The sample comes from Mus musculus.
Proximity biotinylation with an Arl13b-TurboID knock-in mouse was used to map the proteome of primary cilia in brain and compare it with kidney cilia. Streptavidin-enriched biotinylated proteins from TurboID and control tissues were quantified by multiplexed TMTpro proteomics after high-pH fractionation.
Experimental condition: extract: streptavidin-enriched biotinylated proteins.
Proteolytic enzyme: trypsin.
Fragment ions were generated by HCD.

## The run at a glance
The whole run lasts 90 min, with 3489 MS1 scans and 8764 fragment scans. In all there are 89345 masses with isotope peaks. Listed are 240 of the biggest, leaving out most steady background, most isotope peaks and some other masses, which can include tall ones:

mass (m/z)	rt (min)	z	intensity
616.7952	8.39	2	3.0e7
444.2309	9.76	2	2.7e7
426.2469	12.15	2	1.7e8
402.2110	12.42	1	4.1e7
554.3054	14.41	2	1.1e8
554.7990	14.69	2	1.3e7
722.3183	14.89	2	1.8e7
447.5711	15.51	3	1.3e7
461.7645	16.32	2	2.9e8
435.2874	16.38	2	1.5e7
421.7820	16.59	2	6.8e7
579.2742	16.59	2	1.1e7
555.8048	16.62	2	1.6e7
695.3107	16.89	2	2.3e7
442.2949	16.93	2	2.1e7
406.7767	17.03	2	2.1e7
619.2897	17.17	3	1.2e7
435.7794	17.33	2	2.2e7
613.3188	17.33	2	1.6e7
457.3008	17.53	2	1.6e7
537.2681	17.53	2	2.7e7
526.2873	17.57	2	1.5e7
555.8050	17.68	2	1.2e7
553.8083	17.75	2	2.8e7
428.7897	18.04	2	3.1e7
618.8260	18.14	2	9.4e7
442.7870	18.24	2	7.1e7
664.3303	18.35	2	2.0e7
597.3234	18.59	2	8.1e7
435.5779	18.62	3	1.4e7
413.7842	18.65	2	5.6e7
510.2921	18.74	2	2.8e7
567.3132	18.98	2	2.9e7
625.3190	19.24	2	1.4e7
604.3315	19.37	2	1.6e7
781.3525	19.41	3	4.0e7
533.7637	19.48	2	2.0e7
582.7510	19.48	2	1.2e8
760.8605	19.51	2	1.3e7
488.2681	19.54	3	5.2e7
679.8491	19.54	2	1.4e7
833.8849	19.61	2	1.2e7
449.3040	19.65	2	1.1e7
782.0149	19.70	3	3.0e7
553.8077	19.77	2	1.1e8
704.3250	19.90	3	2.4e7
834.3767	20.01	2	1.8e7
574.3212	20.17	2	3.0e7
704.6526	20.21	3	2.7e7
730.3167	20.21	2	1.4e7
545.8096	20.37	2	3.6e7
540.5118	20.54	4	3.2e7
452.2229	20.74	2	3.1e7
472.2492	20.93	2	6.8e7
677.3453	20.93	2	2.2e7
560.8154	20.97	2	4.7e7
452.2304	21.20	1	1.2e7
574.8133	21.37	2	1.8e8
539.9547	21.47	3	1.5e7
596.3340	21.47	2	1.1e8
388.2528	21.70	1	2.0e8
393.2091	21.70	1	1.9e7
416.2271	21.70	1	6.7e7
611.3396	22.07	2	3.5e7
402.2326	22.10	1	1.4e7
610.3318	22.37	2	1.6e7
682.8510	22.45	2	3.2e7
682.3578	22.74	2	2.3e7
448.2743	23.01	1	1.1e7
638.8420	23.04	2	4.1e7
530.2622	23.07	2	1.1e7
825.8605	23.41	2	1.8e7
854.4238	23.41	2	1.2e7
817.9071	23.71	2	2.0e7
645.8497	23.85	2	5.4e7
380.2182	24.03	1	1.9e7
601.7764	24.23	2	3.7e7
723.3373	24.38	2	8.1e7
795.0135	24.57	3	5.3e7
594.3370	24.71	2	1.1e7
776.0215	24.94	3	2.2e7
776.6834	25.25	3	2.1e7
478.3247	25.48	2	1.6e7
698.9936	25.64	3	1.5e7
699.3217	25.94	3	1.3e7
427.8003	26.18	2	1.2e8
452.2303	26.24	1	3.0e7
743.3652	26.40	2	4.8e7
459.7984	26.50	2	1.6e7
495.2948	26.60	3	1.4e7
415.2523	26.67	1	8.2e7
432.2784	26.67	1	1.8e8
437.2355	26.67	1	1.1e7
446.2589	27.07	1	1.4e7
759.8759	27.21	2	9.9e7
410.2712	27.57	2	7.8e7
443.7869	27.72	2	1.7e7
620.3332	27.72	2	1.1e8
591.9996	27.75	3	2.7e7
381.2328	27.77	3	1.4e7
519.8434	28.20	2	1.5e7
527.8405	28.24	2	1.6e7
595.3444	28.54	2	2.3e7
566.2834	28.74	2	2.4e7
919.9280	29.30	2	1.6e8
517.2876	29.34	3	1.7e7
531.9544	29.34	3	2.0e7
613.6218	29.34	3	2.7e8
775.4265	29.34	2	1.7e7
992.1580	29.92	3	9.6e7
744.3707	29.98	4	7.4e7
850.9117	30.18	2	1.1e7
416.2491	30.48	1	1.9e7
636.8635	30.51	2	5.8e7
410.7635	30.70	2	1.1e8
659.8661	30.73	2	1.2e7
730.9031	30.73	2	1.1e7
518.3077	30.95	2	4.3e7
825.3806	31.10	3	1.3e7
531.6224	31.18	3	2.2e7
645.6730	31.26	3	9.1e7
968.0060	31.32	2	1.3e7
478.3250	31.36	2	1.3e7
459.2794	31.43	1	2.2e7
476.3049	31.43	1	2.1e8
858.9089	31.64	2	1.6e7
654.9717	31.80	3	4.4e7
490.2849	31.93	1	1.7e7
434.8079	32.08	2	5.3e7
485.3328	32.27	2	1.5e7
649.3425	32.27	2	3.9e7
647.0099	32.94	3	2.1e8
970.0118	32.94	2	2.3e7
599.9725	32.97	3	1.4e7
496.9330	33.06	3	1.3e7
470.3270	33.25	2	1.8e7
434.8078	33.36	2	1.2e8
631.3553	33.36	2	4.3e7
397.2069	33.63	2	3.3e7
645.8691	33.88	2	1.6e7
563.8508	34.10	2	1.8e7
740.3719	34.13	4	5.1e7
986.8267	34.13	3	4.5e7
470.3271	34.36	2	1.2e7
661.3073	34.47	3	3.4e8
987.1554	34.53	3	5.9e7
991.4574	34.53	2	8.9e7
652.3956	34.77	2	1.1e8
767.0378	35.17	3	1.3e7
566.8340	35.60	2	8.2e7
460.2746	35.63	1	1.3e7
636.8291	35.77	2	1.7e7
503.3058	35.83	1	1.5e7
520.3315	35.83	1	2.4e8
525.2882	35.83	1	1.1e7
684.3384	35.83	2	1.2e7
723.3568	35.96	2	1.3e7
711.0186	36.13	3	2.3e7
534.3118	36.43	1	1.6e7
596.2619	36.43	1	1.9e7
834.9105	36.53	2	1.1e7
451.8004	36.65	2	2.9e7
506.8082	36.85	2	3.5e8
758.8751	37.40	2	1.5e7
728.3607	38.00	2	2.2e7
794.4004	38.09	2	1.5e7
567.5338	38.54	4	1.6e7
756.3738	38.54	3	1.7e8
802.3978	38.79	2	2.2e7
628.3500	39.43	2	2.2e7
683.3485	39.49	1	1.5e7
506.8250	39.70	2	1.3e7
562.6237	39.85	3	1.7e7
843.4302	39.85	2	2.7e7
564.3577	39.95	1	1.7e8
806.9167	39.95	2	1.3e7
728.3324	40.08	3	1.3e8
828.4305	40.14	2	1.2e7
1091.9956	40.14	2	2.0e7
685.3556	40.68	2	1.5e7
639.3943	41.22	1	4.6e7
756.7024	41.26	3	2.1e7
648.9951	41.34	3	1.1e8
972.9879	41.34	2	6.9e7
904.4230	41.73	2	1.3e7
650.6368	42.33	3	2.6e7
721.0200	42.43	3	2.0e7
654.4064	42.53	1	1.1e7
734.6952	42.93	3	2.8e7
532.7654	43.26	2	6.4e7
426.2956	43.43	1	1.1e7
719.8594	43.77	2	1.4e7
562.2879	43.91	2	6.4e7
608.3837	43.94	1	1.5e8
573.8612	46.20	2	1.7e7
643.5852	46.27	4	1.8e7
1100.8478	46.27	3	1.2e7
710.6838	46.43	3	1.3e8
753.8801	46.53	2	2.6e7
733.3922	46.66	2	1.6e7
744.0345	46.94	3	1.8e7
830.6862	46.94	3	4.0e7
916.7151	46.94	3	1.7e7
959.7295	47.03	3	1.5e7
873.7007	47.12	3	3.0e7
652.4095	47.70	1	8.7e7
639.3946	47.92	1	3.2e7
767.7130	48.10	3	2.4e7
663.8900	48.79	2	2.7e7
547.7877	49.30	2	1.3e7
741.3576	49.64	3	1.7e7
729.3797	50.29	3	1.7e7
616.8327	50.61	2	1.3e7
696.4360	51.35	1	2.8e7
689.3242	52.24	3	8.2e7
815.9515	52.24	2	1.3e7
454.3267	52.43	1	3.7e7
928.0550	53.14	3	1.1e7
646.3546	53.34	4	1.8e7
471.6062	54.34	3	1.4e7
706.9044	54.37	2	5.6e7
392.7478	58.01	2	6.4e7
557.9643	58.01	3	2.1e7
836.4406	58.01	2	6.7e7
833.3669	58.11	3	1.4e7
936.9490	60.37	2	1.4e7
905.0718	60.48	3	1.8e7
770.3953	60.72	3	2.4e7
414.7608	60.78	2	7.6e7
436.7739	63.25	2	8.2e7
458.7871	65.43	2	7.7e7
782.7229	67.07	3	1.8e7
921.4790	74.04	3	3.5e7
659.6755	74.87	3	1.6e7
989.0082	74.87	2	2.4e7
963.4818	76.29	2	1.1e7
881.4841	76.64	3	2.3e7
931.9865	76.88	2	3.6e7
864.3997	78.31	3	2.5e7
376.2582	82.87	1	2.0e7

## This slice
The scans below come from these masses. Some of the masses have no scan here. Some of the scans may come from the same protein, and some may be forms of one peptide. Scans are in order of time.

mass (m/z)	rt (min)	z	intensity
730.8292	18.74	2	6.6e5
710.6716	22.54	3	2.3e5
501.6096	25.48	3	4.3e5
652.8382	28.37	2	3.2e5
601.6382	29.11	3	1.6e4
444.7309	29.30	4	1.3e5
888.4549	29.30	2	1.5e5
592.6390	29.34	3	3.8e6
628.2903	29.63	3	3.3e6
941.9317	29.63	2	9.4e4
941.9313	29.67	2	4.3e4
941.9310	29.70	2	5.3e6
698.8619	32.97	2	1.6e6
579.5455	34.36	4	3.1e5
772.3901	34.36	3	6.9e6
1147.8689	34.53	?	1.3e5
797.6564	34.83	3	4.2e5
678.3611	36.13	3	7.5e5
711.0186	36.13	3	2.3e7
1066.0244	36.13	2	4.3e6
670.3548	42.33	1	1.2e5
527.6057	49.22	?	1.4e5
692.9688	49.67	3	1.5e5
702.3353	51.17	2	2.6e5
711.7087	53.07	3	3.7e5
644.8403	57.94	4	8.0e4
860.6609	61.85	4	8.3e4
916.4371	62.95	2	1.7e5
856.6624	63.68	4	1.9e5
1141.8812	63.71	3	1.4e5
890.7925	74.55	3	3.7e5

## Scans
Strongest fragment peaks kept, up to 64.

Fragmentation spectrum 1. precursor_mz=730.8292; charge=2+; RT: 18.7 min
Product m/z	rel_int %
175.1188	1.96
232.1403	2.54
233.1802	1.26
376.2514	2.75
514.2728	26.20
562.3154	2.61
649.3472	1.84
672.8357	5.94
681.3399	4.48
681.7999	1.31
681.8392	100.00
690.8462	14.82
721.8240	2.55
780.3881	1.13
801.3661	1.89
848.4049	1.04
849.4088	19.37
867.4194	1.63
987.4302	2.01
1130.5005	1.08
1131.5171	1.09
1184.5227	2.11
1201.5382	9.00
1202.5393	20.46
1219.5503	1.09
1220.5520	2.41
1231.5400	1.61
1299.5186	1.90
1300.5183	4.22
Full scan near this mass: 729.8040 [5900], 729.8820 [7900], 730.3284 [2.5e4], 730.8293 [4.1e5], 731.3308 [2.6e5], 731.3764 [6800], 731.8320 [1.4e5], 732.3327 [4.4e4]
Peak assignments: 175.1188 = y1, 232.1403 = y2, 376.2514 = b1, 514.2728 = y5, 562.3154 = b3, 649.3472 = b4, 681.8392 = prec-H3PO4(2+), 721.8240 = prec-H2O(2+), 780.3881 = b5, 801.3661 = y8-H3PO4, 849.4088 = b6-H3PO4, 987.4302 = y10-H3PO4
Call: (tmtpro)-AGESMS(ph)PGQGR [0.99]
Source protein: Ryanodine receptor 2 (Ryr2, E9Q401)

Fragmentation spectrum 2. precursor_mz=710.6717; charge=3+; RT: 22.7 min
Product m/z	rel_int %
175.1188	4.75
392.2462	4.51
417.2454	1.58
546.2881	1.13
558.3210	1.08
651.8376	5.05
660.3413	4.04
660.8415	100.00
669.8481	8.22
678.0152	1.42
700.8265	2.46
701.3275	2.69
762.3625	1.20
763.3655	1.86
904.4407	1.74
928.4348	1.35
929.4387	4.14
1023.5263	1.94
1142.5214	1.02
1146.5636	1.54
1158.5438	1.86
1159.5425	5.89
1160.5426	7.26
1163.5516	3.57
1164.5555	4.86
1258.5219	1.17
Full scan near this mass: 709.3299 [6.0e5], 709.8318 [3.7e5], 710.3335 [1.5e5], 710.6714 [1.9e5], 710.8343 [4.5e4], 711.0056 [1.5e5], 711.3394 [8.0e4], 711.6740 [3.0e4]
Peak assignments: 392.2462 = b1, 558.3210 = b3-H3PO4, 678.0152 = prec-H3PO4(3+), 700.8265 = y11-NH3(2+), 701.3275 = y11-NH3(2+) isotope, 1023.5263 = y7
Call: (tmtpro)-SPS(ph)GGEHAPSEDSGK(tmtpro) [0.45]; none of these [0.55]
Source protein: Phosphatidylinositol-3-phosphate phosphatase MTMR7 (Mtmr7, Q9Z2C9), if the peptide is right

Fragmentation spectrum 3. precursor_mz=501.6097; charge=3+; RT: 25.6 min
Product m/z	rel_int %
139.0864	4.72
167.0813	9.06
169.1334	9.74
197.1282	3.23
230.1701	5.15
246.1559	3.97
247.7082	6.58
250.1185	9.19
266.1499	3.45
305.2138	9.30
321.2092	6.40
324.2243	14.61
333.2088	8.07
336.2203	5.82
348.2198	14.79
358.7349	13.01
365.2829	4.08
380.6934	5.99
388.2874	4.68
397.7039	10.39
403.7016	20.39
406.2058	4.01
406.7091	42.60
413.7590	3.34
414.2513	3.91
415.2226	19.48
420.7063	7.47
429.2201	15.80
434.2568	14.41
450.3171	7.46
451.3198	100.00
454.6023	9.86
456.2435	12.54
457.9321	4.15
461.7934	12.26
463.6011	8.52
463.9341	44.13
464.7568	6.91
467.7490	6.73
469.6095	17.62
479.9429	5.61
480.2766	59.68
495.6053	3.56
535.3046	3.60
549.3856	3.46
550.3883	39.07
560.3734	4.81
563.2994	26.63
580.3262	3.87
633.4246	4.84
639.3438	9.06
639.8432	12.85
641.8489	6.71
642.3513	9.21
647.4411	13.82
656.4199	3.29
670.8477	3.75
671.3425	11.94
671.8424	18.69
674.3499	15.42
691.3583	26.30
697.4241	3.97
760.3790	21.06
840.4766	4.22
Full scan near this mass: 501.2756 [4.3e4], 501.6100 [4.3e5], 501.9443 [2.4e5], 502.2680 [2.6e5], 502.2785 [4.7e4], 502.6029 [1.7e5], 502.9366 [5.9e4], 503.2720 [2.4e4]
Peak assignments: 305.2138 = intact tag, 403.7016 = b4(2+), 451.3198 = y1, 480.2766 = prec-CH4SO(3+), 495.6053 = prec-H2O(3+), 550.3883 = y2, 633.4246 = y3-CH4SO, 697.4241 = y3
Call: (tmtpro)-DRDDM(ox)VK(tmtpro) [0.95]
Source protein: Calcium-transporting ATPase (Atp2b3, A2ALL9)

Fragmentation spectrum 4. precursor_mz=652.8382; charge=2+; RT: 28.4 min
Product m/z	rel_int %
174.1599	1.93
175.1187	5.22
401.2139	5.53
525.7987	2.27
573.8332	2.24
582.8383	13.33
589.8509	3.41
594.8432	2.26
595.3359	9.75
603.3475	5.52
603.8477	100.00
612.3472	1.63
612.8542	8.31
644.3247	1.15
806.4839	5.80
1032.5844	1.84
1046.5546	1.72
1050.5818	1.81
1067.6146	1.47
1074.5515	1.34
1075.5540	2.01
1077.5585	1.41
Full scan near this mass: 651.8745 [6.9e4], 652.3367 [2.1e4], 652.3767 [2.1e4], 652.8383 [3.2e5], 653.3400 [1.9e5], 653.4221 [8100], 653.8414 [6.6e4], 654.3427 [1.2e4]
Peak assignments: none
Call: no confident match

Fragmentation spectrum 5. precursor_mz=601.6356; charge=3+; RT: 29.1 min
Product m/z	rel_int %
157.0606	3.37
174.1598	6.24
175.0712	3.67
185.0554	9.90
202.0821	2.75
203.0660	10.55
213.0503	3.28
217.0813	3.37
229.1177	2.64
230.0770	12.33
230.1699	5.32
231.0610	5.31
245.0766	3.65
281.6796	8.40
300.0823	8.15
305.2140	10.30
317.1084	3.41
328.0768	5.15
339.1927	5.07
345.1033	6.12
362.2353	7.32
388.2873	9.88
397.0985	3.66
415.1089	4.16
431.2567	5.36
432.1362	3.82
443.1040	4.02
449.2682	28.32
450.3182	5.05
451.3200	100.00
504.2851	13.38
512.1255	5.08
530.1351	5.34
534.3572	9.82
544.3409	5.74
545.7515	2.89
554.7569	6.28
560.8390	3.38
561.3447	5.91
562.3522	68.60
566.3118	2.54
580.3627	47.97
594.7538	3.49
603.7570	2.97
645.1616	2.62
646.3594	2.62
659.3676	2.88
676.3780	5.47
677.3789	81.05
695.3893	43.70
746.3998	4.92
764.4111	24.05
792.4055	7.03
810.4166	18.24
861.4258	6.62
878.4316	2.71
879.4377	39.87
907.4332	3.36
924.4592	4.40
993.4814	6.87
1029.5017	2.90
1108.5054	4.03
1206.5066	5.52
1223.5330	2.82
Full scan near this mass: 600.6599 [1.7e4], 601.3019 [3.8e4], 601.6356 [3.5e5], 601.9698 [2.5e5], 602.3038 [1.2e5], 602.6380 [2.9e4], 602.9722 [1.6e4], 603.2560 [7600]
Peak assignments: 175.0712 = internal DS-CO, 185.0554 = internal DS-H2O, 202.0821 = internal DN-CO, 203.0660 = internal DS, 217.0813 = internal DE-CO, 229.1177 = internal LD, 230.0770 = internal DN, 231.0610 = internal DD, 245.0766 = internal DE, 281.6796 = y2-H2O(2+), 305.2140 = intact tag, 317.1084 = internal SDN, 339.1927 = y3-H2O(2+), 345.1033 = internal DND, 362.2353 = b1, 431.2567 = b2-H2O, 432.1362 = internal DSDN, 449.2682 = b2, 451.3200 = y1, 534.3572 = a3, 544.3409 = b3-H2O, 554.7569 = y7-H2O(2+), 562.3522 = b3, 580.3627 = y2, 659.3676 = b4-H2O, 677.3789 = b4, 695.3893 = y3, 746.3998 = b5-H2O, 764.4111 = b5, 792.4055 = y4-H2O, 810.4166 = y4, 861.4258 = b6-H2O, 879.4377 = b6, 907.4332 = y5-NH3, 924.4592 = y5, 993.4814 = b7, 1108.5054 = b8, 1206.5066 = b9-NH3, 1223.5330 = b9
Call: (tmtpro)-GSLDSDNDDEK(tmtpro) [0.99]
Source protein: Anion exchange protein (Slc4a4, E9Q8N8)

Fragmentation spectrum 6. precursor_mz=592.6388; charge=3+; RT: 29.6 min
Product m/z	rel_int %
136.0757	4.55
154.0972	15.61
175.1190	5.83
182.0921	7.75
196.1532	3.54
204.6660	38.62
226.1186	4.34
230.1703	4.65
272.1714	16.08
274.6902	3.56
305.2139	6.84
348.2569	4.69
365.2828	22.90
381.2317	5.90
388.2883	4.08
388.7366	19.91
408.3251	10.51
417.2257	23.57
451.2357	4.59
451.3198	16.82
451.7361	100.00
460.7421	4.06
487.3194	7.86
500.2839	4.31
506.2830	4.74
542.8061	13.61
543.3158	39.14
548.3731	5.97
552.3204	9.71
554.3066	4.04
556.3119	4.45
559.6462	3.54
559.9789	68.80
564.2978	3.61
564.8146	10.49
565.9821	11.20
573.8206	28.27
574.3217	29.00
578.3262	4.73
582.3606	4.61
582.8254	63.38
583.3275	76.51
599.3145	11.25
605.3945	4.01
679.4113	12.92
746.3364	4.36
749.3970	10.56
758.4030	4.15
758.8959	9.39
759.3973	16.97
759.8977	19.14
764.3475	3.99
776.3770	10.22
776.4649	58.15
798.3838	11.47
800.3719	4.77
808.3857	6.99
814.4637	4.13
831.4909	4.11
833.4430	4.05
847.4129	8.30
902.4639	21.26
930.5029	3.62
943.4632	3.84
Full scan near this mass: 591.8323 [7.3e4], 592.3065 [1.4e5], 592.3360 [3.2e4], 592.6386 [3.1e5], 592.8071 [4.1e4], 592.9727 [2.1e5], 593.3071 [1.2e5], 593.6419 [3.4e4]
Peak assignments: 305.2139 = intact tag, 388.7366 = y4(2+), 417.2257 = b4(2+), 451.3198 = y1, 451.7361 = b5-H3PO4(2+), 559.9789 = prec-H3PO4(3+), 582.3606 = y2, 679.4113 = y3, 776.4649 = y4, 833.4430 = b4, 902.4639 = b5-H3PO4, 943.4632 = y5
Call: (tmtpro)-REQDS(ph)PPMK(tmtpro) [0.99]
Source protein: Reticulon-1 (Rtn1, Q8K0T0)

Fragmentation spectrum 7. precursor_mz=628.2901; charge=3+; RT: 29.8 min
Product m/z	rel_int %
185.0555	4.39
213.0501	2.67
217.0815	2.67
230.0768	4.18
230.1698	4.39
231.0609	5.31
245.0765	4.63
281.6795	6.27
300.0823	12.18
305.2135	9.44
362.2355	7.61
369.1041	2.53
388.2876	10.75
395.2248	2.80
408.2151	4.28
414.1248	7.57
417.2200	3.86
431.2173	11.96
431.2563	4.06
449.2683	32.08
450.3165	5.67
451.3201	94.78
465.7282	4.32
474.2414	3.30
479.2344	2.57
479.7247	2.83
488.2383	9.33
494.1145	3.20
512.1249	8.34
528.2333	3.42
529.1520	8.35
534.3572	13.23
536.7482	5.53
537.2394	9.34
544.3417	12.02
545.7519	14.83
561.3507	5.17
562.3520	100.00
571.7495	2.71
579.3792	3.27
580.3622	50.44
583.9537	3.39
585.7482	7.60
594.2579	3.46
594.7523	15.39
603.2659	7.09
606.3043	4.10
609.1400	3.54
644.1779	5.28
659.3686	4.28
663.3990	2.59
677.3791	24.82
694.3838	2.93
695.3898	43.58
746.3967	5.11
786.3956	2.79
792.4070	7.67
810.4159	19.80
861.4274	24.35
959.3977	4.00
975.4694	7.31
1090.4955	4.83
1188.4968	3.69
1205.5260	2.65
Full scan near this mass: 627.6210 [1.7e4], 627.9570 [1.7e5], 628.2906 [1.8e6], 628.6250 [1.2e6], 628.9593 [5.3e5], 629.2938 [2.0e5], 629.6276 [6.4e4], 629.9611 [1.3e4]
Against scan 5, the neutral mass is about 79.96 Da heavier. Shared peaks include that scan's b1, b2, b3, b4, y1, y2, y3 and y4. Moved by the same mass: that scan's b6 to 959.3977.
Peak assignments: 217.0815 = internal DE-CO, 230.0768 = internal DN, 231.0609 = internal DD, 245.0765 = internal DE, 281.6795 = y2-H2O(2+), 305.2135 = intact tag, 362.2355 = b1, 431.2563 = b2-H2O, 449.2683 = b2, 451.3201 = y1, 534.3572 = a3, 544.3417 = b3-H2O, 562.3520 = b3, 580.3622 = y2, 659.3686 = b4-H2O, 677.3791 = b4, 695.3898 = y3, 746.3967 = b5-H3PO4, 792.4070 = y4-H2O, 810.4159 = y4, 861.4274 = b6-H3PO4, 959.3977 = b6, 975.4694 = b7-H3PO4, 1090.4955 = b8-H3PO4, 1205.5260 = b9-H3PO4
Call: (tmtpro)-GSLDS(ph)DNDDEK(tmtpro) [0.95]
Source protein: Anion exchange protein (Slc4a4, E9Q8N8)

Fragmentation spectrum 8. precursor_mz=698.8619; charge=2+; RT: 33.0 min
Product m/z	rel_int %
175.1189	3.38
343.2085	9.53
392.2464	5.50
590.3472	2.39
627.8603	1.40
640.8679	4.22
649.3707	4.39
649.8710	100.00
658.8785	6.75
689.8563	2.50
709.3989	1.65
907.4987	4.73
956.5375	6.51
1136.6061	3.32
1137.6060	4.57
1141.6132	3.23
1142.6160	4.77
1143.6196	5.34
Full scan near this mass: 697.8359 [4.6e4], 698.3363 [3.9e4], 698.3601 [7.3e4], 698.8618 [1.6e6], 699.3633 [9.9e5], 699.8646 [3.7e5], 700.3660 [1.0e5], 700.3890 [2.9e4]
Peak assignments: 175.1189 = y1, 343.2085 = y3, 392.2464 = b1, 590.3472 = b3, 649.8710 = prec-H3PO4(2+), 689.8563 = prec-H2O(2+), 709.3989 = y7-H3PO4, 907.4987 = y9-H3PO4, 956.5375 = b7-H3PO4
Call: (tmtpro)-SPTPSLS(ph)PAR [0.65]; (tmtpro)-SPTPS(ph)LSPAR [0.10]; none of these [0.25]
The doubt is over which residue is modified.
Source protein: Serine/arginine repetitive matrix protein 1 (Srrm1, Q52KI8), if the peptide is right

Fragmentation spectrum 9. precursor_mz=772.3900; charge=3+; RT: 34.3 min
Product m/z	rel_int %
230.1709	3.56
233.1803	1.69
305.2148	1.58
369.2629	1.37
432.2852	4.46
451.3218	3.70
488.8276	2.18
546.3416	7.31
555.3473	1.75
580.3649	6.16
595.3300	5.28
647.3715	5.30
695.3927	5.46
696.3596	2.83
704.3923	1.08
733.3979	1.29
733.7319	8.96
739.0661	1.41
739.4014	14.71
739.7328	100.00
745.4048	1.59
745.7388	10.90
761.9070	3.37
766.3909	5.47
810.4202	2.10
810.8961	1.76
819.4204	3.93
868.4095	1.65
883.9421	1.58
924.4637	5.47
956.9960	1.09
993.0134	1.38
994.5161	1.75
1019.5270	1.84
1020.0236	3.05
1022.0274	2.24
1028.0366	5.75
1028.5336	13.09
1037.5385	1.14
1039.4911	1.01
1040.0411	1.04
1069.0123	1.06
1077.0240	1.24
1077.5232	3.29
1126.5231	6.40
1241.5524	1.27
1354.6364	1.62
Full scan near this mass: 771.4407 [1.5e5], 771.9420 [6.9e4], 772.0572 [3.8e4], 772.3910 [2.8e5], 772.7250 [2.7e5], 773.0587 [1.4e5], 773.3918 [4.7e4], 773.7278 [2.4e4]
Against scan 7, the neutral mass is about 432.30 Da heavier. The peaks in common include that scan's y1, y2, y3 and y4.
Peak assignments: 305.2148 = intact tag, 369.2629 = b1(2+), 432.2852 = b3-H3PO4(2+), 451.3218 = y1, 488.8276 = b4-H3PO4(2+), 546.3416 = b5-H3PO4(2+), 580.3649 = y2, 595.3300 = b5(2+), 647.3715 = b7-H3PO4(2+), 695.3927 = y3, 696.3596 = b7(2+), 704.3923 = b8-H3PO4(2+), 739.7328 = prec-H3PO4(3+), 761.9070 = b9-H3PO4(2+), 766.3909 = prec-H2O(3+), 810.4202 = y4, 810.8961 = b9(2+), 819.4204 = b10-H3PO4(2+), 868.4095 = b10(2+), 883.9421 = b11-H3PO4(2+), 924.4637 = y5, 1039.4911 = y6, 1126.5231 = y7, 1241.5524 = y8, 1354.6364 = y9
Call: (tmtpro)-K(tmtpro)GS(ph)LDSDNDDEK(tmtpro) [0.98]
Source protein: Anion exchange protein (Slc4a4, E9Q8N8)

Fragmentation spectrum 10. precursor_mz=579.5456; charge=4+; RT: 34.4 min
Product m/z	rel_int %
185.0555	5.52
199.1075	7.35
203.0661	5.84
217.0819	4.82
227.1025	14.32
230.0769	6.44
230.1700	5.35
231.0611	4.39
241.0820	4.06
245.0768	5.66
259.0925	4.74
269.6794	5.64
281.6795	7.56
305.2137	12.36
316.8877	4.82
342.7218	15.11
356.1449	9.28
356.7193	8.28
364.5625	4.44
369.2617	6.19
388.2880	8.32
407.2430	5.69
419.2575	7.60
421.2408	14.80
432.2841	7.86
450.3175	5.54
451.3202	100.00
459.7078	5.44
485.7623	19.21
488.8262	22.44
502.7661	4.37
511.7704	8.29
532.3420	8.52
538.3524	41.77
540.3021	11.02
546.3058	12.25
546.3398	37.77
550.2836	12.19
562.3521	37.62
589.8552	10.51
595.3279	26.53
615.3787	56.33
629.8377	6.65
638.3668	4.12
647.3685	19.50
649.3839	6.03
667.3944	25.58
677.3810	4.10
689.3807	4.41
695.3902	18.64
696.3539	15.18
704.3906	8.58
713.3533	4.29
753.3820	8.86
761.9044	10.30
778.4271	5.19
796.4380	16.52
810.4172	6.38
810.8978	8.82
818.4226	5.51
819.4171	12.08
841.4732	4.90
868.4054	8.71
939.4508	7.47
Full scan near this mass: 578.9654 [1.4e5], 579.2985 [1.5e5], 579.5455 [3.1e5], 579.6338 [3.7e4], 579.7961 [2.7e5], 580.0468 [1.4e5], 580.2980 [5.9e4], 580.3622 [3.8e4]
The same neutral mass as scan 9, at another charge and at about the same time. Shared peaks include scan 9's b1(2+), b5(2+), b7(2+), b9(2+), b10(2+), y1, y3 and y4.
Peak assignments: 185.0555 = internal DS-H2O, 203.0661 = internal DS, 217.0819 = internal DE-CO, 230.0769 = internal DN, 231.0611 = internal DD, 245.0768 = internal DE, 281.6795 = y2-H2O(2+), 305.2137 = intact tag, 369.2617 = b1(2+), 432.2841 = b3-H3PO4(2+), 451.3202 = y1, 488.8262 = b4-H3PO4(2+), 546.3398 = b5-H3PO4(2+), 562.3521 = y2-H2O, 589.8552 = b6-H3PO4(2+), 595.3279 = b5(2+), 629.8377 = b6-H2O(2+), 647.3685 = b7-H3PO4(2+), 677.3810 = y3-H2O, 695.3902 = y3, 696.3539 = b7(2+), 704.3906 = b8-H3PO4(2+), 753.3820 = b8(2+), 761.9044 = b9-H3PO4(2+), 810.4172 = y4, 810.8978 = b9(2+), 819.4171 = b10-H3PO4(2+), 868.4054 = b10(2+)
Call: (tmtpro)-K(tmtpro)GS(ph)LDSDNDDEK(tmtpro) [0.98]
Source protein: Anion exchange protein (Slc4a4, E9Q8N8)

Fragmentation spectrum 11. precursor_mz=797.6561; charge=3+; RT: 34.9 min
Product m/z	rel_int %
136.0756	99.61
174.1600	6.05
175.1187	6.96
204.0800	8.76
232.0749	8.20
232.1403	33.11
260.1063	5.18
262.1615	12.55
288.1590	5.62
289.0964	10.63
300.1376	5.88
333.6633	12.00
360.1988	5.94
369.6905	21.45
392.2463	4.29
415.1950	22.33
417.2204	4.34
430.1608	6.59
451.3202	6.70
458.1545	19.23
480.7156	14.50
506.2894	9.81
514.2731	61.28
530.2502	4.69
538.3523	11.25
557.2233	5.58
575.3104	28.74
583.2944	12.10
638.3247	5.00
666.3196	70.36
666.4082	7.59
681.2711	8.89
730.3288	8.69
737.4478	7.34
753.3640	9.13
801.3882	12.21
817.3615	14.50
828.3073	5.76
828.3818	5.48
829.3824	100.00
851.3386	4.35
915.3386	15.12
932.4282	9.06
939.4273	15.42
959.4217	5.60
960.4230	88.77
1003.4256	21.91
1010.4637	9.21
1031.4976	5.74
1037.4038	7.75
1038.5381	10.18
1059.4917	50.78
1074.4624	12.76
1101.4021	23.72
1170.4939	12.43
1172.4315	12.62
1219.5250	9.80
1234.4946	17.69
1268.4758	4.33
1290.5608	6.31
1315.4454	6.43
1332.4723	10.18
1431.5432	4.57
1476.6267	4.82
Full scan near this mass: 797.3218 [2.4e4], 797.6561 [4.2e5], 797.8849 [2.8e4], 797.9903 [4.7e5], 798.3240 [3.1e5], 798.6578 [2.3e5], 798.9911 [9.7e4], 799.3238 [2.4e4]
Against scan 1, the neutral mass is about 930.30 Da heavier. The peaks in common include that scan's y1, y2 and y5.
Peak assignments: 136.0756 = immonium Y, 175.1187 = y1, 204.0800 = internal C(cam)A-CO, 232.0749 = internal C(cam)A, 232.1403 = y2, 260.1063 = internal VC(cam), 289.0964 = internal C(cam)AG, 360.1988 = y3, 392.2463 = b1, 417.2204 = y4, 506.2894 = b2, 514.2731 = y5, 583.2944 = y6-H3PO4, 638.3247 = a3, 666.3196 = b3, 681.2711 = y6, 730.3288 = y7-H3PO4, 801.3882 = a4, 817.3615 = y8-H3PO4, 828.3073 = y7, 829.3824 = b4, 851.3386 = y8-CH4SO, 915.3386 = y8, 932.4282 = a5, 960.4230 = b5, 1003.4256 = y10-H3PO4, 1031.4976 = a6, 1037.4038 = y10-CH4SO, 1059.4917 = b6, 1074.4624 = y11-H3PO4, 1101.4021 = y10, 1172.4315 = y11, 1219.5250 = b7, 1234.4946 = y12-H3PO4, 1268.4758 = y12-CH4SO, 1290.5608 = b8, 1315.4454 = y12-NH3, 1332.4723 = y12, 1431.5432 = y13, 1476.6267 = b10
Call: (tmtpro)-SNC(cam)YMVC(cam)AGESM(ox)S(ph)PGQGR [0.99]
Source protein: Ryanodine receptor 2 (Ryr2, E9Q401)

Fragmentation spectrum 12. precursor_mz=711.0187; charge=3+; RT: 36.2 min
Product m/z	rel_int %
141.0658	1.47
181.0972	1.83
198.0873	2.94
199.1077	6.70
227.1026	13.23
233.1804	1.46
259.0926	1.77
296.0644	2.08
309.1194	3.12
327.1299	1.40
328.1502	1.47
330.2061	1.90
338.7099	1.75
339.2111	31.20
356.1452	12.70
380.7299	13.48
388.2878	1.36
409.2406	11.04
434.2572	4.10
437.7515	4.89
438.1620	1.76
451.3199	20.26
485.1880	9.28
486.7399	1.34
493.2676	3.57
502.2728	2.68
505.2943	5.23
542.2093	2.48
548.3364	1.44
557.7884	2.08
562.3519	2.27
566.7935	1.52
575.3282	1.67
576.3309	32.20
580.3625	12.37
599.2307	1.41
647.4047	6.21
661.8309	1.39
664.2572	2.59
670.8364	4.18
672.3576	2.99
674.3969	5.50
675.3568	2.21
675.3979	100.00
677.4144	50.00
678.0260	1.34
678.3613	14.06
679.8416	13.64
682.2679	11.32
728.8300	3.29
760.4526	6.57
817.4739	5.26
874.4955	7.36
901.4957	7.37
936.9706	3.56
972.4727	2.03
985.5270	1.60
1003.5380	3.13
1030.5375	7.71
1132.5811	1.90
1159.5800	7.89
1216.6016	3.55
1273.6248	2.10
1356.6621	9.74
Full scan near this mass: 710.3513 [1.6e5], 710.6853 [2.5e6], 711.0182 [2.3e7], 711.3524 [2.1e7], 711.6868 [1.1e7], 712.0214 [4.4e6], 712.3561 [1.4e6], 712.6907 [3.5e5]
Peak assignments: 199.1077 = internal PE-CO, 227.1026 = internal PE, 259.0926 = internal EE, 296.0644 = internal GGT(ph), 330.2061 = y3-H2O(2+), 339.2111 = y3(2+), 356.1452 = internal PEE, 380.7299 = y4-H3PO4(2+), 409.2406 = y5-H3PO4(2+), 434.2572 = b1, 437.7515 = y6-H3PO4(2+), 451.3199 = y1, 485.1880 = internal PEEE, 486.7399 = y6(2+), 502.2728 = y7-H3PO4(2+), 505.2943 = b2, 542.2093 = internal PEEEG, 548.3364 = a3, 562.3519 = y2-H2O, 566.7935 = y8-H3PO4(2+), 576.3309 = b3, 580.3625 = y2, 599.2307 = internal PEEEGG, 647.4047 = a4, 675.3979 = b4, 677.4144 = y3, 678.3613 = prec-H3PO4(3+), 679.8416 = y10-H3PO4(2+), 728.8300 = y10(2+), 760.4526 = y4-H3PO4, 817.4739 = y5-H3PO4, 874.4955 = y6-H3PO4, 901.4957 = b6, 972.4727 = y6, 1003.5380 = y7-H3PO4, 1030.5375 = b7, 1132.5811 = y8-H3PO4, 1159.5800 = b8, 1216.6016 = b9, 1273.6248 = b10, 1356.6621 = b11-H3PO4
Call: (tmtpro)-EAAVPEEEGGT(ph)PEK(tmtpro) [0.99]
Source protein: Ryanodine receptor 2 (Ryr2, E9Q401)

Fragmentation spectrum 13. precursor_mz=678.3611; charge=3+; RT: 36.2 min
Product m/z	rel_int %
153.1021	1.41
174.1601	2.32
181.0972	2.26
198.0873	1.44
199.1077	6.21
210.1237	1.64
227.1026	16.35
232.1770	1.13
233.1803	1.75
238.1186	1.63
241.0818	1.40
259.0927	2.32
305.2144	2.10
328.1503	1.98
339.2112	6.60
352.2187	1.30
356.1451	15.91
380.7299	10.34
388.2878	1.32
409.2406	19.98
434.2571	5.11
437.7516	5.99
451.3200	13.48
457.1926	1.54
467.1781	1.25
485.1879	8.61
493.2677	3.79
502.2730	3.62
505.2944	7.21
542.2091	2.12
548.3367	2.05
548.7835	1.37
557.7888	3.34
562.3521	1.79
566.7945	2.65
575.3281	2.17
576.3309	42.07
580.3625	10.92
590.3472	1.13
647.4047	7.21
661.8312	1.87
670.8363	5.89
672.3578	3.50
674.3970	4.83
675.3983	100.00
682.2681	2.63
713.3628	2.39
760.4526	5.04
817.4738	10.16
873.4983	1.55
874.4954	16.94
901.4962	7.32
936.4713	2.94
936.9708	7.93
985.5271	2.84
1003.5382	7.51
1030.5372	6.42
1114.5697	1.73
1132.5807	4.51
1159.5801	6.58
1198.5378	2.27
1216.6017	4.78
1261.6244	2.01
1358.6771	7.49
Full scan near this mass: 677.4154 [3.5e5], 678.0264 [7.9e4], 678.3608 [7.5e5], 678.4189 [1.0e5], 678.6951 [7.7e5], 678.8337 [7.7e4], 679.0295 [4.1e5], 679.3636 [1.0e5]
Peak assignments: none
Call: none found

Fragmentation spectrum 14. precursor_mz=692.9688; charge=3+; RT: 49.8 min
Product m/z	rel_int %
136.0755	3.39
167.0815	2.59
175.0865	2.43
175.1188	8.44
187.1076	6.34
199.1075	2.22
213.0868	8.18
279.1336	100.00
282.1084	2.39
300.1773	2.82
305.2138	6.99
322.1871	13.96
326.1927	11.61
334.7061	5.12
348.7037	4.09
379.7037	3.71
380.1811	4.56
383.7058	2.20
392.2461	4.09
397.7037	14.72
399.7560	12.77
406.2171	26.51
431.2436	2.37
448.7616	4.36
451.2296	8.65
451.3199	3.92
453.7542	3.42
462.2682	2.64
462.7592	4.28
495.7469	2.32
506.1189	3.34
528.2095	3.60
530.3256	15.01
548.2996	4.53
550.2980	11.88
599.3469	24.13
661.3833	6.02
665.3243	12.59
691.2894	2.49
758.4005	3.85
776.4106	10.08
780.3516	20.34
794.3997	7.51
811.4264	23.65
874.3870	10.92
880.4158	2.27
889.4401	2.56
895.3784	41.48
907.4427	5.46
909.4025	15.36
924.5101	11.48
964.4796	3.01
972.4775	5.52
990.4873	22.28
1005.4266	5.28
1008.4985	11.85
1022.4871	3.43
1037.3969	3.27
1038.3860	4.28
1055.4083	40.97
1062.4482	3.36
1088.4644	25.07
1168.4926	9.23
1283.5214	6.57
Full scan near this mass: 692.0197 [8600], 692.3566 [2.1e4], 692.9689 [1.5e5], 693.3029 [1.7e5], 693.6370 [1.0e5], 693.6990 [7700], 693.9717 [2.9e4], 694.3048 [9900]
Peak assignments: 175.1188 = y1, 213.0868 = internal PD, 305.2138 = intact tag, 322.1871 = y2, 451.2296 = y3, 506.1189 = internal C(cam)DDD, 528.2095 = y8(2+), 530.3256 = b2, 550.2980 = y4, 599.3469 = b3-H3PO4, 665.3243 = y5, 780.3516 = y6, 811.4264 = b5-H3PO4, 895.3784 = y7, 909.4025 = b5, 924.5101 = b6-H3PO4, 1022.4871 = b6, 1037.3969 = y8-H2O, 1038.3860 = y8-NH3, 1055.4083 = y8, 1168.4926 = y9, 1283.5214 = y10
Call: (tmtpro)-PQS(ph)PDLC(cam)DDDVEFR [0.99]
Source protein: Septin-4 (Septin4, P28661)

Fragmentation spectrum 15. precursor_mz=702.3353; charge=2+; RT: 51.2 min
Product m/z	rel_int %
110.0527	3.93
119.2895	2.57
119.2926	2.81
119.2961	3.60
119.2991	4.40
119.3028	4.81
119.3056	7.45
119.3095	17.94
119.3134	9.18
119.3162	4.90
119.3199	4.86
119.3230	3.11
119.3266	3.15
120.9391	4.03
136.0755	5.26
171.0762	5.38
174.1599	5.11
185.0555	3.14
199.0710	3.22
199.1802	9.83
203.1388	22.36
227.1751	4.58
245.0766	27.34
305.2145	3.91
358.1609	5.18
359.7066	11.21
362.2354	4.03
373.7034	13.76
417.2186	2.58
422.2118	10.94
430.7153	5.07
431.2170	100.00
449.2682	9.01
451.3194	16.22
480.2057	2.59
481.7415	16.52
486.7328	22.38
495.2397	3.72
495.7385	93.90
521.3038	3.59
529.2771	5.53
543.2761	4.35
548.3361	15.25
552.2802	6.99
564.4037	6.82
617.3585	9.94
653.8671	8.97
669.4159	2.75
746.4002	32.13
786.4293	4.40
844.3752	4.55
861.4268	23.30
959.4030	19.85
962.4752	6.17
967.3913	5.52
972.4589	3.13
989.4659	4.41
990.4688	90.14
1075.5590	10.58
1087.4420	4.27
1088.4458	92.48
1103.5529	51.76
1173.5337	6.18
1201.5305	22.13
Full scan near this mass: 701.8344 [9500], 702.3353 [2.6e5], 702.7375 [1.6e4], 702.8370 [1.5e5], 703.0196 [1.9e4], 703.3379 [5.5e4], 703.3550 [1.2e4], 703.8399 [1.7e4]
Peak assignments: 199.1802 = internal LI-CO, 203.1388 = y2, 227.1751 = internal LI, 245.0766 = internal ED, 305.2145 = intact tag, 358.1609 = internal DEL, 362.2354 = b1, 449.2682 = b2, 548.3361 = b3, 617.3585 = b4-H3PO4, 746.4002 = b5-H3PO4, 844.3752 = b5, 861.4268 = b6-H3PO4, 959.4030 = b6, 990.4688 = b7-H3PO4, 1088.4458 = b7, 1103.5529 = b8-H3PO4, 1173.5337 = a8, 1201.5305 = b8
Call: (tmtpro)-GSVS(ph)EDELIA [0.99]
Source protein: Reticulon-1 (Rtn1, Q8K0T0)

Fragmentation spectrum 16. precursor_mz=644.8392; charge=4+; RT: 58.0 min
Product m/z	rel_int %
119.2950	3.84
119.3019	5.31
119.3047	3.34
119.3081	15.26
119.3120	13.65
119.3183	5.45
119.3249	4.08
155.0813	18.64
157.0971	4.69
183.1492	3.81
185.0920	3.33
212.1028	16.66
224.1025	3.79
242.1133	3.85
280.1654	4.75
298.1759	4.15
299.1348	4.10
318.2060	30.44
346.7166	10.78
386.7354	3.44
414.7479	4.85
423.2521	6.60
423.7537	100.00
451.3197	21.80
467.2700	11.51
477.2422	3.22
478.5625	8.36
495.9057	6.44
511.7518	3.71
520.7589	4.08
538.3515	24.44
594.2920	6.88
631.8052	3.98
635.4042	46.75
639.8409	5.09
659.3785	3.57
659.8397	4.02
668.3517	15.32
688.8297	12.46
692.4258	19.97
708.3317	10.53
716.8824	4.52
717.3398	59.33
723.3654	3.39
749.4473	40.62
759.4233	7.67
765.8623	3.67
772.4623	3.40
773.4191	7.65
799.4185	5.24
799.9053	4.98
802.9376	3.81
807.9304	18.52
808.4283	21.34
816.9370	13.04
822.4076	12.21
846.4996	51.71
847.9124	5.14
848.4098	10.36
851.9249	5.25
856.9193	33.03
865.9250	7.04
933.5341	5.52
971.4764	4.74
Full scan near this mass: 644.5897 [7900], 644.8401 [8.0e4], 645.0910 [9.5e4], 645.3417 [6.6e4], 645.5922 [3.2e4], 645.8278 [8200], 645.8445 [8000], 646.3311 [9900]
Peak assignments: 155.0813 = internal GP, 157.0971 = internal SP-CO, 185.0920 = internal SP, 212.1028 = internal PGG, 224.1025 = internal SPG-H2O, 242.1133 = internal SPG, 280.1654 = internal PLS-H2O, 298.1759 = internal PLS, 299.1348 = internal SPGG, 318.2060 = y3(2+), 346.7166 = y4(2+), 386.7354 = b4-H3PO4(2+), 414.7479 = y6-H2O(2+), 423.7537 = y6(2+), 451.3197 = y1, 467.2700 = y7(2+), 477.2422 = b5-H2O(2+), 520.7589 = b6-H2O(2+), 538.3515 = y2, 594.2920 = b7-H2O(2+), 631.8052 = b8(2+), 635.4042 = y3, 639.8409 = b9-H3PO4(2+), 659.3785 = b3-H3PO4, 668.3517 = b10-H3PO4(2+), 688.8297 = b9(2+), 692.4258 = y4, 708.3317 = b10-H2O(2+), 716.8824 = b11-H3PO4(2+), 717.3398 = b10(2+), 749.4473 = y5, 765.8623 = b11(2+), 772.4623 = b4-H3PO4, 773.4191 = b12-H3PO4(2+), 816.9370 = b13-H3PO4(2+), 822.4076 = b12(2+), 846.4996 = y6, 856.9193 = b13-H2O(2+), 865.9250 = b13(2+), 933.5341 = y7
Call: (tmtpro)-RES(ph)LTSFGNGPLSPGGPSK(tmtpro) [0.55]; (tmtpro)-RESLTS(ph)FGNGPLSPGGPSK(tmtpro) [0.40]
The doubt is over which residue is modified.
Source protein: Inositol 1,4,5-trisphosphate-gated calcium channel ITPR1 (Itpr1, P11881)

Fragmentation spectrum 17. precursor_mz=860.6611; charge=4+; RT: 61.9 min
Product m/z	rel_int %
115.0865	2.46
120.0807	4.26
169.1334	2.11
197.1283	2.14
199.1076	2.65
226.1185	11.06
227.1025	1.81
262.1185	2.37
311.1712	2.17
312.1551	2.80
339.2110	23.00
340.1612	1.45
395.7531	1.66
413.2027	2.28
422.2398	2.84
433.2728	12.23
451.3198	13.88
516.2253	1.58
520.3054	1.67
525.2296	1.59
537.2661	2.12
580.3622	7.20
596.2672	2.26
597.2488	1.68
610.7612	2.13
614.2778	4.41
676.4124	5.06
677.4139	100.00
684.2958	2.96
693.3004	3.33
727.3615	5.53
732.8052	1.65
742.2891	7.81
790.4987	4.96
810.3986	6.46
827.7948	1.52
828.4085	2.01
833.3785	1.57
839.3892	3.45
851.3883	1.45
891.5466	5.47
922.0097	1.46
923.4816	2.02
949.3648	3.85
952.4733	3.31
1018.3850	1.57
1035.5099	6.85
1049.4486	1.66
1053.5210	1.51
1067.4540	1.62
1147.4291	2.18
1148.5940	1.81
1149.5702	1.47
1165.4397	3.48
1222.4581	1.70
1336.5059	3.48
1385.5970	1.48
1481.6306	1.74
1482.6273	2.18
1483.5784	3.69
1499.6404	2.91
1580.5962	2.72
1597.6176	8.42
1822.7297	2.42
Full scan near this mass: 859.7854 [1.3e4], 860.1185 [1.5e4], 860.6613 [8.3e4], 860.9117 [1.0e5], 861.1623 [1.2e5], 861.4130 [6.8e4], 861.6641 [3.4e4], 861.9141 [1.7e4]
Peak assignments: 120.0807 = immonium F, 169.1334 = internal PV-CO, 197.1283 = internal PV, 199.1076 = internal PE-CO, 226.1185 = internal PQ, 227.1025 = internal PE, 262.1185 = internal NF, 312.1551 = internal PVD, 339.2110 = y3(2+), 340.1612 = internal NPQ, 395.7531 = y4(2+), 413.2027 = internal PVDT, 422.2398 = internal PQPV, 433.2728 = b1, 451.3198 = y1, 520.3054 = b2, 537.2661 = internal PQPVD, 580.3622 = y2, 614.2778 = internal PVDTSN, 677.4139 = y3, 790.4987 = y4, 851.3883 = b5-H3PO4, 891.5466 = y5, 922.0097 = y14(2+), 949.3648 = b5, 1018.3850 = b6-H2O, 1067.4540 = b7-H3PO4, 1147.4291 = b7-H2O, 1165.4397 = b7, 1222.4581 = b8, 1336.5059 = b9, 1385.5970 = b10-H3PO4, 1483.5784 = b10, 1499.6404 = b11-H3PO4, 1580.5962 = b11-NH3, 1597.6176 = b11, 1822.7297 = b13
Call: (tmtpro)-QSS(ph)M(ox)DSEGNFNPQPVDTSNITIPEK(tmtpro) [0.95]
Source protein: Ryanodine receptor 2 (Ryr2, E9Q401)

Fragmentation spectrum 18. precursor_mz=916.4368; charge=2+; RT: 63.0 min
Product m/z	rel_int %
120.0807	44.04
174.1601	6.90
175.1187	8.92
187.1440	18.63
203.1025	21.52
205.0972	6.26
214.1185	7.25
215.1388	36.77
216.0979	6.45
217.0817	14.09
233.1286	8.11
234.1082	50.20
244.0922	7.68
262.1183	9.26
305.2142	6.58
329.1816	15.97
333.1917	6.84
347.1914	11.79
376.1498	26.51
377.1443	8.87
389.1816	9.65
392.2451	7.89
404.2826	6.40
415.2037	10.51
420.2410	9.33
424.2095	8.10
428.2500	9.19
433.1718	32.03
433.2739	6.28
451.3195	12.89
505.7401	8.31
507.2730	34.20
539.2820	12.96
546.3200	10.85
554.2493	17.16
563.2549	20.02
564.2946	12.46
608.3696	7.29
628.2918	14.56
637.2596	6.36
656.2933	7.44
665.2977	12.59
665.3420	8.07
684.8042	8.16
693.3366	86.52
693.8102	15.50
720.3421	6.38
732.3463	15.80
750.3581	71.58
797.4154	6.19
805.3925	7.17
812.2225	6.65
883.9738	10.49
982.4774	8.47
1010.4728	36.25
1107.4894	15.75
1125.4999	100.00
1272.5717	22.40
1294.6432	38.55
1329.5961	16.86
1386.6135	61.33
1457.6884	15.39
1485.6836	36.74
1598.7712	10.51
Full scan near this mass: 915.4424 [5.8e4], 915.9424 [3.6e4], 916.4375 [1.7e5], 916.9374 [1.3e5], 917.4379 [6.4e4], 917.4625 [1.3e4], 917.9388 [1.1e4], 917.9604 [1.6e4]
Peak assignments: 120.0807 = immonium F, 187.1440 = internal LT-CO, 205.0972 = internal FG, 214.1185 = internal GGV, 215.1388 = internal LT, 216.0979 = y2-H2O, 217.0817 = y2-NH3, 234.1082 = y2, 244.0922 = internal GEG, 262.1183 = internal FGG, 305.2142 = intact tag, 329.1816 = y3-H2O, 347.1914 = y3, 376.1498 = internal PYD, 377.1443 = internal DFGG, 392.2451 = b1, 428.2500 = y4-H2O, 433.1718 = internal GPYD, 507.2730 = b2, 564.2946 = b3, 637.2596 = internal PYDFGG, 665.3420 = a4, 693.3366 = b4, 732.3463 = b5-H2O, 750.3581 = b5, 982.4774 = a7, 1010.4728 = b7, 1107.4894 = b8-H2O, 1125.4999 = b8, 1272.5717 = b9, 1329.5961 = b10, 1386.6135 = b11, 1457.6884 = a12, 1485.6836 = b12, 1598.7712 = b13
Call: (tmtpro)-SDGEGPYDFGGVLTN [0.99]
Source protein: Protein SCAI (Scai, Q8C8N2)

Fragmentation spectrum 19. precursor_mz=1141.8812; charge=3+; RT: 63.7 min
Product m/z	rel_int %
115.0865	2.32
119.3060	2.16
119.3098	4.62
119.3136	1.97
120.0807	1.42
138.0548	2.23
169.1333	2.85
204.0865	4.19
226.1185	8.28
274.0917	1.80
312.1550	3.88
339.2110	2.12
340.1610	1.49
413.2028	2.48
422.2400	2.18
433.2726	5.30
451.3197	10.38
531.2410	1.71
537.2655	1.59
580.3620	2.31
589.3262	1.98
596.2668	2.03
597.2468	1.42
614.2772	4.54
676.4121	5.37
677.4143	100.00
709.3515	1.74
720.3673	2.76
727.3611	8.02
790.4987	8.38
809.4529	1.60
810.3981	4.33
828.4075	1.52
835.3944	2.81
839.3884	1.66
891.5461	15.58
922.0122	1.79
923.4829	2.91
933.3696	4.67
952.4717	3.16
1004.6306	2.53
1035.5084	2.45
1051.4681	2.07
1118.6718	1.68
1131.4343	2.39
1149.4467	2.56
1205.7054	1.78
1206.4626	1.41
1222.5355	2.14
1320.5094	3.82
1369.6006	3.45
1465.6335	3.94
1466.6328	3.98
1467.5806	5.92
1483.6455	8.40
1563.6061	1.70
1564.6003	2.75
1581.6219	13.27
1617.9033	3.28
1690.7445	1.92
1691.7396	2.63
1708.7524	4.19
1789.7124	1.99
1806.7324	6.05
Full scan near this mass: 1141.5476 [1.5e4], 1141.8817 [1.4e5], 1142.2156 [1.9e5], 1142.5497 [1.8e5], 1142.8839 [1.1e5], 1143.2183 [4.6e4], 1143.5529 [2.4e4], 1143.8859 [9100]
Relative to scan 17, the neutral mass is about 15.99 Da lighter. The peaks in common include that scan's b1, y1, y2, y3, y3(2+), y4, y5 and y14(2+). Moved by the same mass: scan 17's b5 to 933.3696, b7 to 1149.4467, b8 to 1206.4626, b9 to 1320.5094, b10 to 1467.5806.
Peak assignments: 120.0807 = immonium F, 226.1185 = internal PQ, 312.1550 = internal PVD, 339.2110 = y3(2+), 340.1610 = internal NPQ, 413.2028 = internal PVDT, 422.2400 = internal PQPV, 433.2726 = b1, 451.3197 = y1, 537.2655 = internal PQPVD, 580.3620 = y2, 589.3262 = b3-H3PO4, 614.2772 = internal PVDTSN, 677.4143 = y3, 720.3673 = b4-H3PO4, 790.4987 = y4, 809.4529 = y12(2+), 835.3944 = b5-H3PO4, 891.5461 = y5, 922.0122 = y14(2+), 933.3696 = b5, 1004.6306 = y6, 1051.4681 = b7-H3PO4, 1118.6718 = y7, 1131.4343 = b7-H2O, 1149.4467 = b7, 1205.7054 = y8, 1206.4626 = b8, 1222.5355 = b9-H3PO4, 1320.5094 = b9, 1369.6006 = b10-H3PO4, 1467.5806 = b10, 1483.6455 = b11-H3PO4, 1563.6061 = b11-H2O, 1564.6003 = b11-NH3, 1581.6219 = b11, 1617.9033 = y12, 1708.7524 = b13-H3PO4, 1789.7124 = b13-NH3, 1806.7324 = b13
Call: (tmtpro)-QSS(ph)MDSEGNFNPQPVDTSNITIPEK(tmtpro) [0.55]; (tmtpro)-QS(ph)SMDSEGNFNPQPVDTSNITIPEK(tmtpro) [0.40]
The doubt is over which residue is modified.
Source protein: Ryanodine receptor 2 (Ryr2, E9Q401)

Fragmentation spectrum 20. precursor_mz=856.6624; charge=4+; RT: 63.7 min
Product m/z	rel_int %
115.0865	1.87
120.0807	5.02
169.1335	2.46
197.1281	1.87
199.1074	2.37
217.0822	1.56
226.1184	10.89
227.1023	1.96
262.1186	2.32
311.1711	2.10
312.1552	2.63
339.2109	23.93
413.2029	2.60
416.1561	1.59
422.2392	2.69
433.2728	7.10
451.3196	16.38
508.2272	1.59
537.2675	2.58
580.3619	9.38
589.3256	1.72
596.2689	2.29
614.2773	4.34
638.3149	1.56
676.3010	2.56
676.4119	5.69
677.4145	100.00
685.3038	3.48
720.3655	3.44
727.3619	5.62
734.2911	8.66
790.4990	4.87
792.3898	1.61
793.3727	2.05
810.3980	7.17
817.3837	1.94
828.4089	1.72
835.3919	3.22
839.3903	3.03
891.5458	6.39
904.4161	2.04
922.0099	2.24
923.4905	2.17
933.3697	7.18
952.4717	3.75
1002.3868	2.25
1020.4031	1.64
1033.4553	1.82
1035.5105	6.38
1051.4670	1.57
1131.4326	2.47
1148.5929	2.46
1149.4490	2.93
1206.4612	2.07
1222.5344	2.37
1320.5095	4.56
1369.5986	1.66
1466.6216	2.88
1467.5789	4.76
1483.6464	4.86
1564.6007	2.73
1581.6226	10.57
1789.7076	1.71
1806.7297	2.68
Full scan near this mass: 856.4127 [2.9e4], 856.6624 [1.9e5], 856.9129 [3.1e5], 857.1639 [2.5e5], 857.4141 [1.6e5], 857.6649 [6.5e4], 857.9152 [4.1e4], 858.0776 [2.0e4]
Compared with scan 17, this peptide measures about 15.99 Da lighter. The peaks in common include scan 17's b1, y1, y2, y3, y3(2+), y4, y5 and y14(2+). Shifted by that mass: that scan's b5 to 933.3697, b7 to 1149.4490, b8 to 1206.4612, b9 to 1320.5095, b10 to 1467.5789.
Peak assignments: 120.0807 = immonium F, 169.1335 = internal PV-CO, 197.1281 = internal PV, 199.1074 = internal PE-CO, 217.0822 = internal SE, 226.1184 = internal PQ, 227.1023 = internal PE, 262.1186 = internal NF, 312.1552 = internal PVD, 339.2109 = y3(2+), 413.2029 = internal PVDT, 422.2392 = internal PQPV, 433.2728 = b1, 451.3196 = y1, 537.2675 = internal PQPVD, 580.3619 = y2, 589.3256 = b3-H3PO4, 614.2773 = internal PVDTSN, 638.3149 = internal PQPVDT, 677.4145 = y3, 720.3655 = b4-H3PO4, 790.4990 = y4, 835.3919 = b5-H3PO4, 891.5458 = y5, 922.0099 = y14(2+), 933.3697 = b5, 1002.3868 = b6-H2O, 1020.4031 = b6, 1051.4670 = b7-H3PO4, 1131.4326 = b7-H2O, 1149.4490 = b7, 1206.4612 = b8, 1222.5344 = b9-H3PO4, 1320.5095 = b9, 1369.5986 = b10-H3PO4, 1467.5789 = b10, 1483.6464 = b11-H3PO4, 1564.6007 = b11-NH3, 1581.6226 = b11, 1789.7076 = b13-NH3, 1806.7297 = b13
Call: (tmtpro)-QSS(ph)MDSEGNFNPQPVDTSNITIPEK(tmtpro) [0.50]; (tmtpro)-QS(ph)SMDSEGNFNPQPVDTSNITIPEK(tmtpro) [0.50]
The doubt is over which residue is modified.
Source protein: Ryanodine receptor 2 (Ryr2, E9Q401)

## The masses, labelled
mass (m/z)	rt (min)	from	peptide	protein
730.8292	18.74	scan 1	(tmtpro)-AGESMS(ph)PGQGR	Ryr2
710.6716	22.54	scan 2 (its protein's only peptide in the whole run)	(tmtpro)-SPS(ph)GGEHAPSEDSGK(tmtpro) (only a guess)	Mtmr7, if the peptide is right (rests on one peptide)
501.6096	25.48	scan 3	(tmtpro)-DRDDM(ox)VK(tmtpro)	Atp2b3
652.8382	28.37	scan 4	unknown	-
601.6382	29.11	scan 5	(tmtpro)-GSLDSDNDDEK(tmtpro)	Slc4a4
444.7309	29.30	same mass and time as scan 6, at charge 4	(tmtpro)-REQDS(ph)PPMK(tmtpro)	Rtn1
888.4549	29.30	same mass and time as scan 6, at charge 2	(tmtpro)-REQDS(ph)PPMK(tmtpro)	Rtn1
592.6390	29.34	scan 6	(tmtpro)-REQDS(ph)PPMK(tmtpro)	Rtn1
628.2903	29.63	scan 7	(tmtpro)-GSLDS(ph)DNDDEK(tmtpro)	Slc4a4
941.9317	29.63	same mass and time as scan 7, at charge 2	(tmtpro)-GSLDS(ph)DNDDEK(tmtpro)	Slc4a4
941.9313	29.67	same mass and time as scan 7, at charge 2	(tmtpro)-GSLDS(ph)DNDDEK(tmtpro)	Slc4a4
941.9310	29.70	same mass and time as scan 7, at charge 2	(tmtpro)-GSLDS(ph)DNDDEK(tmtpro)	Slc4a4
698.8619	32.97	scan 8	(tmtpro)-SPTPSLS(ph)PAR (uncertain)	Srrm1, if the peptide is right
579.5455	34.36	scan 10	(tmtpro)-K(tmtpro)GS(ph)LDSDNDDEK(tmtpro)	Slc4a4
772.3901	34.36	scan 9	(tmtpro)-K(tmtpro)GS(ph)LDSDNDDEK(tmtpro)	Slc4a4
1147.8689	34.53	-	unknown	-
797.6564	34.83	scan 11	(tmtpro)-SNC(cam)YMVC(cam)AGESM(ox)S(ph)PGQGR	Ryr2
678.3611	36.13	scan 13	unknown	-
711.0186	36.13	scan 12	(tmtpro)-EAAVPEEEGGT(ph)PEK(tmtpro)	Ryr2
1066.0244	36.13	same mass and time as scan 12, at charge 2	(tmtpro)-EAAVPEEEGGT(ph)PEK(tmtpro)	Ryr2
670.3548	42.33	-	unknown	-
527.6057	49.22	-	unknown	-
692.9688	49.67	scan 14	(tmtpro)-PQS(ph)PDLC(cam)DDDVEFR	Septin4
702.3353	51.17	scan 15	(tmtpro)-GSVS(ph)EDELIA	Rtn1
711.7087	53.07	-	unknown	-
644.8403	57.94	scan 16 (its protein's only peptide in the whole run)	(tmtpro)-RES(ph)LTSFGNGPLSPGGPSK(tmtpro) (site uncertain)	Itpr1 (rests on one peptide)
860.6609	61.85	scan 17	(tmtpro)-QSS(ph)M(ox)DSEGNFNPQPVDTSNITIPEK(tmtpro)	Ryr2
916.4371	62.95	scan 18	(tmtpro)-SDGEGPYDFGGVLTN	Scai
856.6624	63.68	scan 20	(tmtpro)-QSS(ph)MDSEGNFNPQPVDTSNITIPEK(tmtpro) (site uncertain)	Ryr2
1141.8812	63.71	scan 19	(tmtpro)-QSS(ph)MDSEGNFNPQPVDTSNITIPEK(tmtpro) (site uncertain)	Ryr2
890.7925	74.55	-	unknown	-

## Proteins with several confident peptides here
- Scans 1, 11, 12, 17, 19 and 20: 4 peptides of Ryanodine receptor 2 (Ryr2, E9Q401). These scans cover residues 1483-1500, 1854-1867 and 2691-2715 of its 4966 residues.
- Scans 5, 7, 9 and 10: 2 peptides of Anion exchange protein (Slc4a4, E9Q8N8). These scans cover residues 1024-1035 of its 1094 residues.
- Scans 6 and 15: 2 peptides of Reticulon-1 (Rtn1, Q8K0T0). These scans cover residues 349-358 and 483-491 of its 780 residues.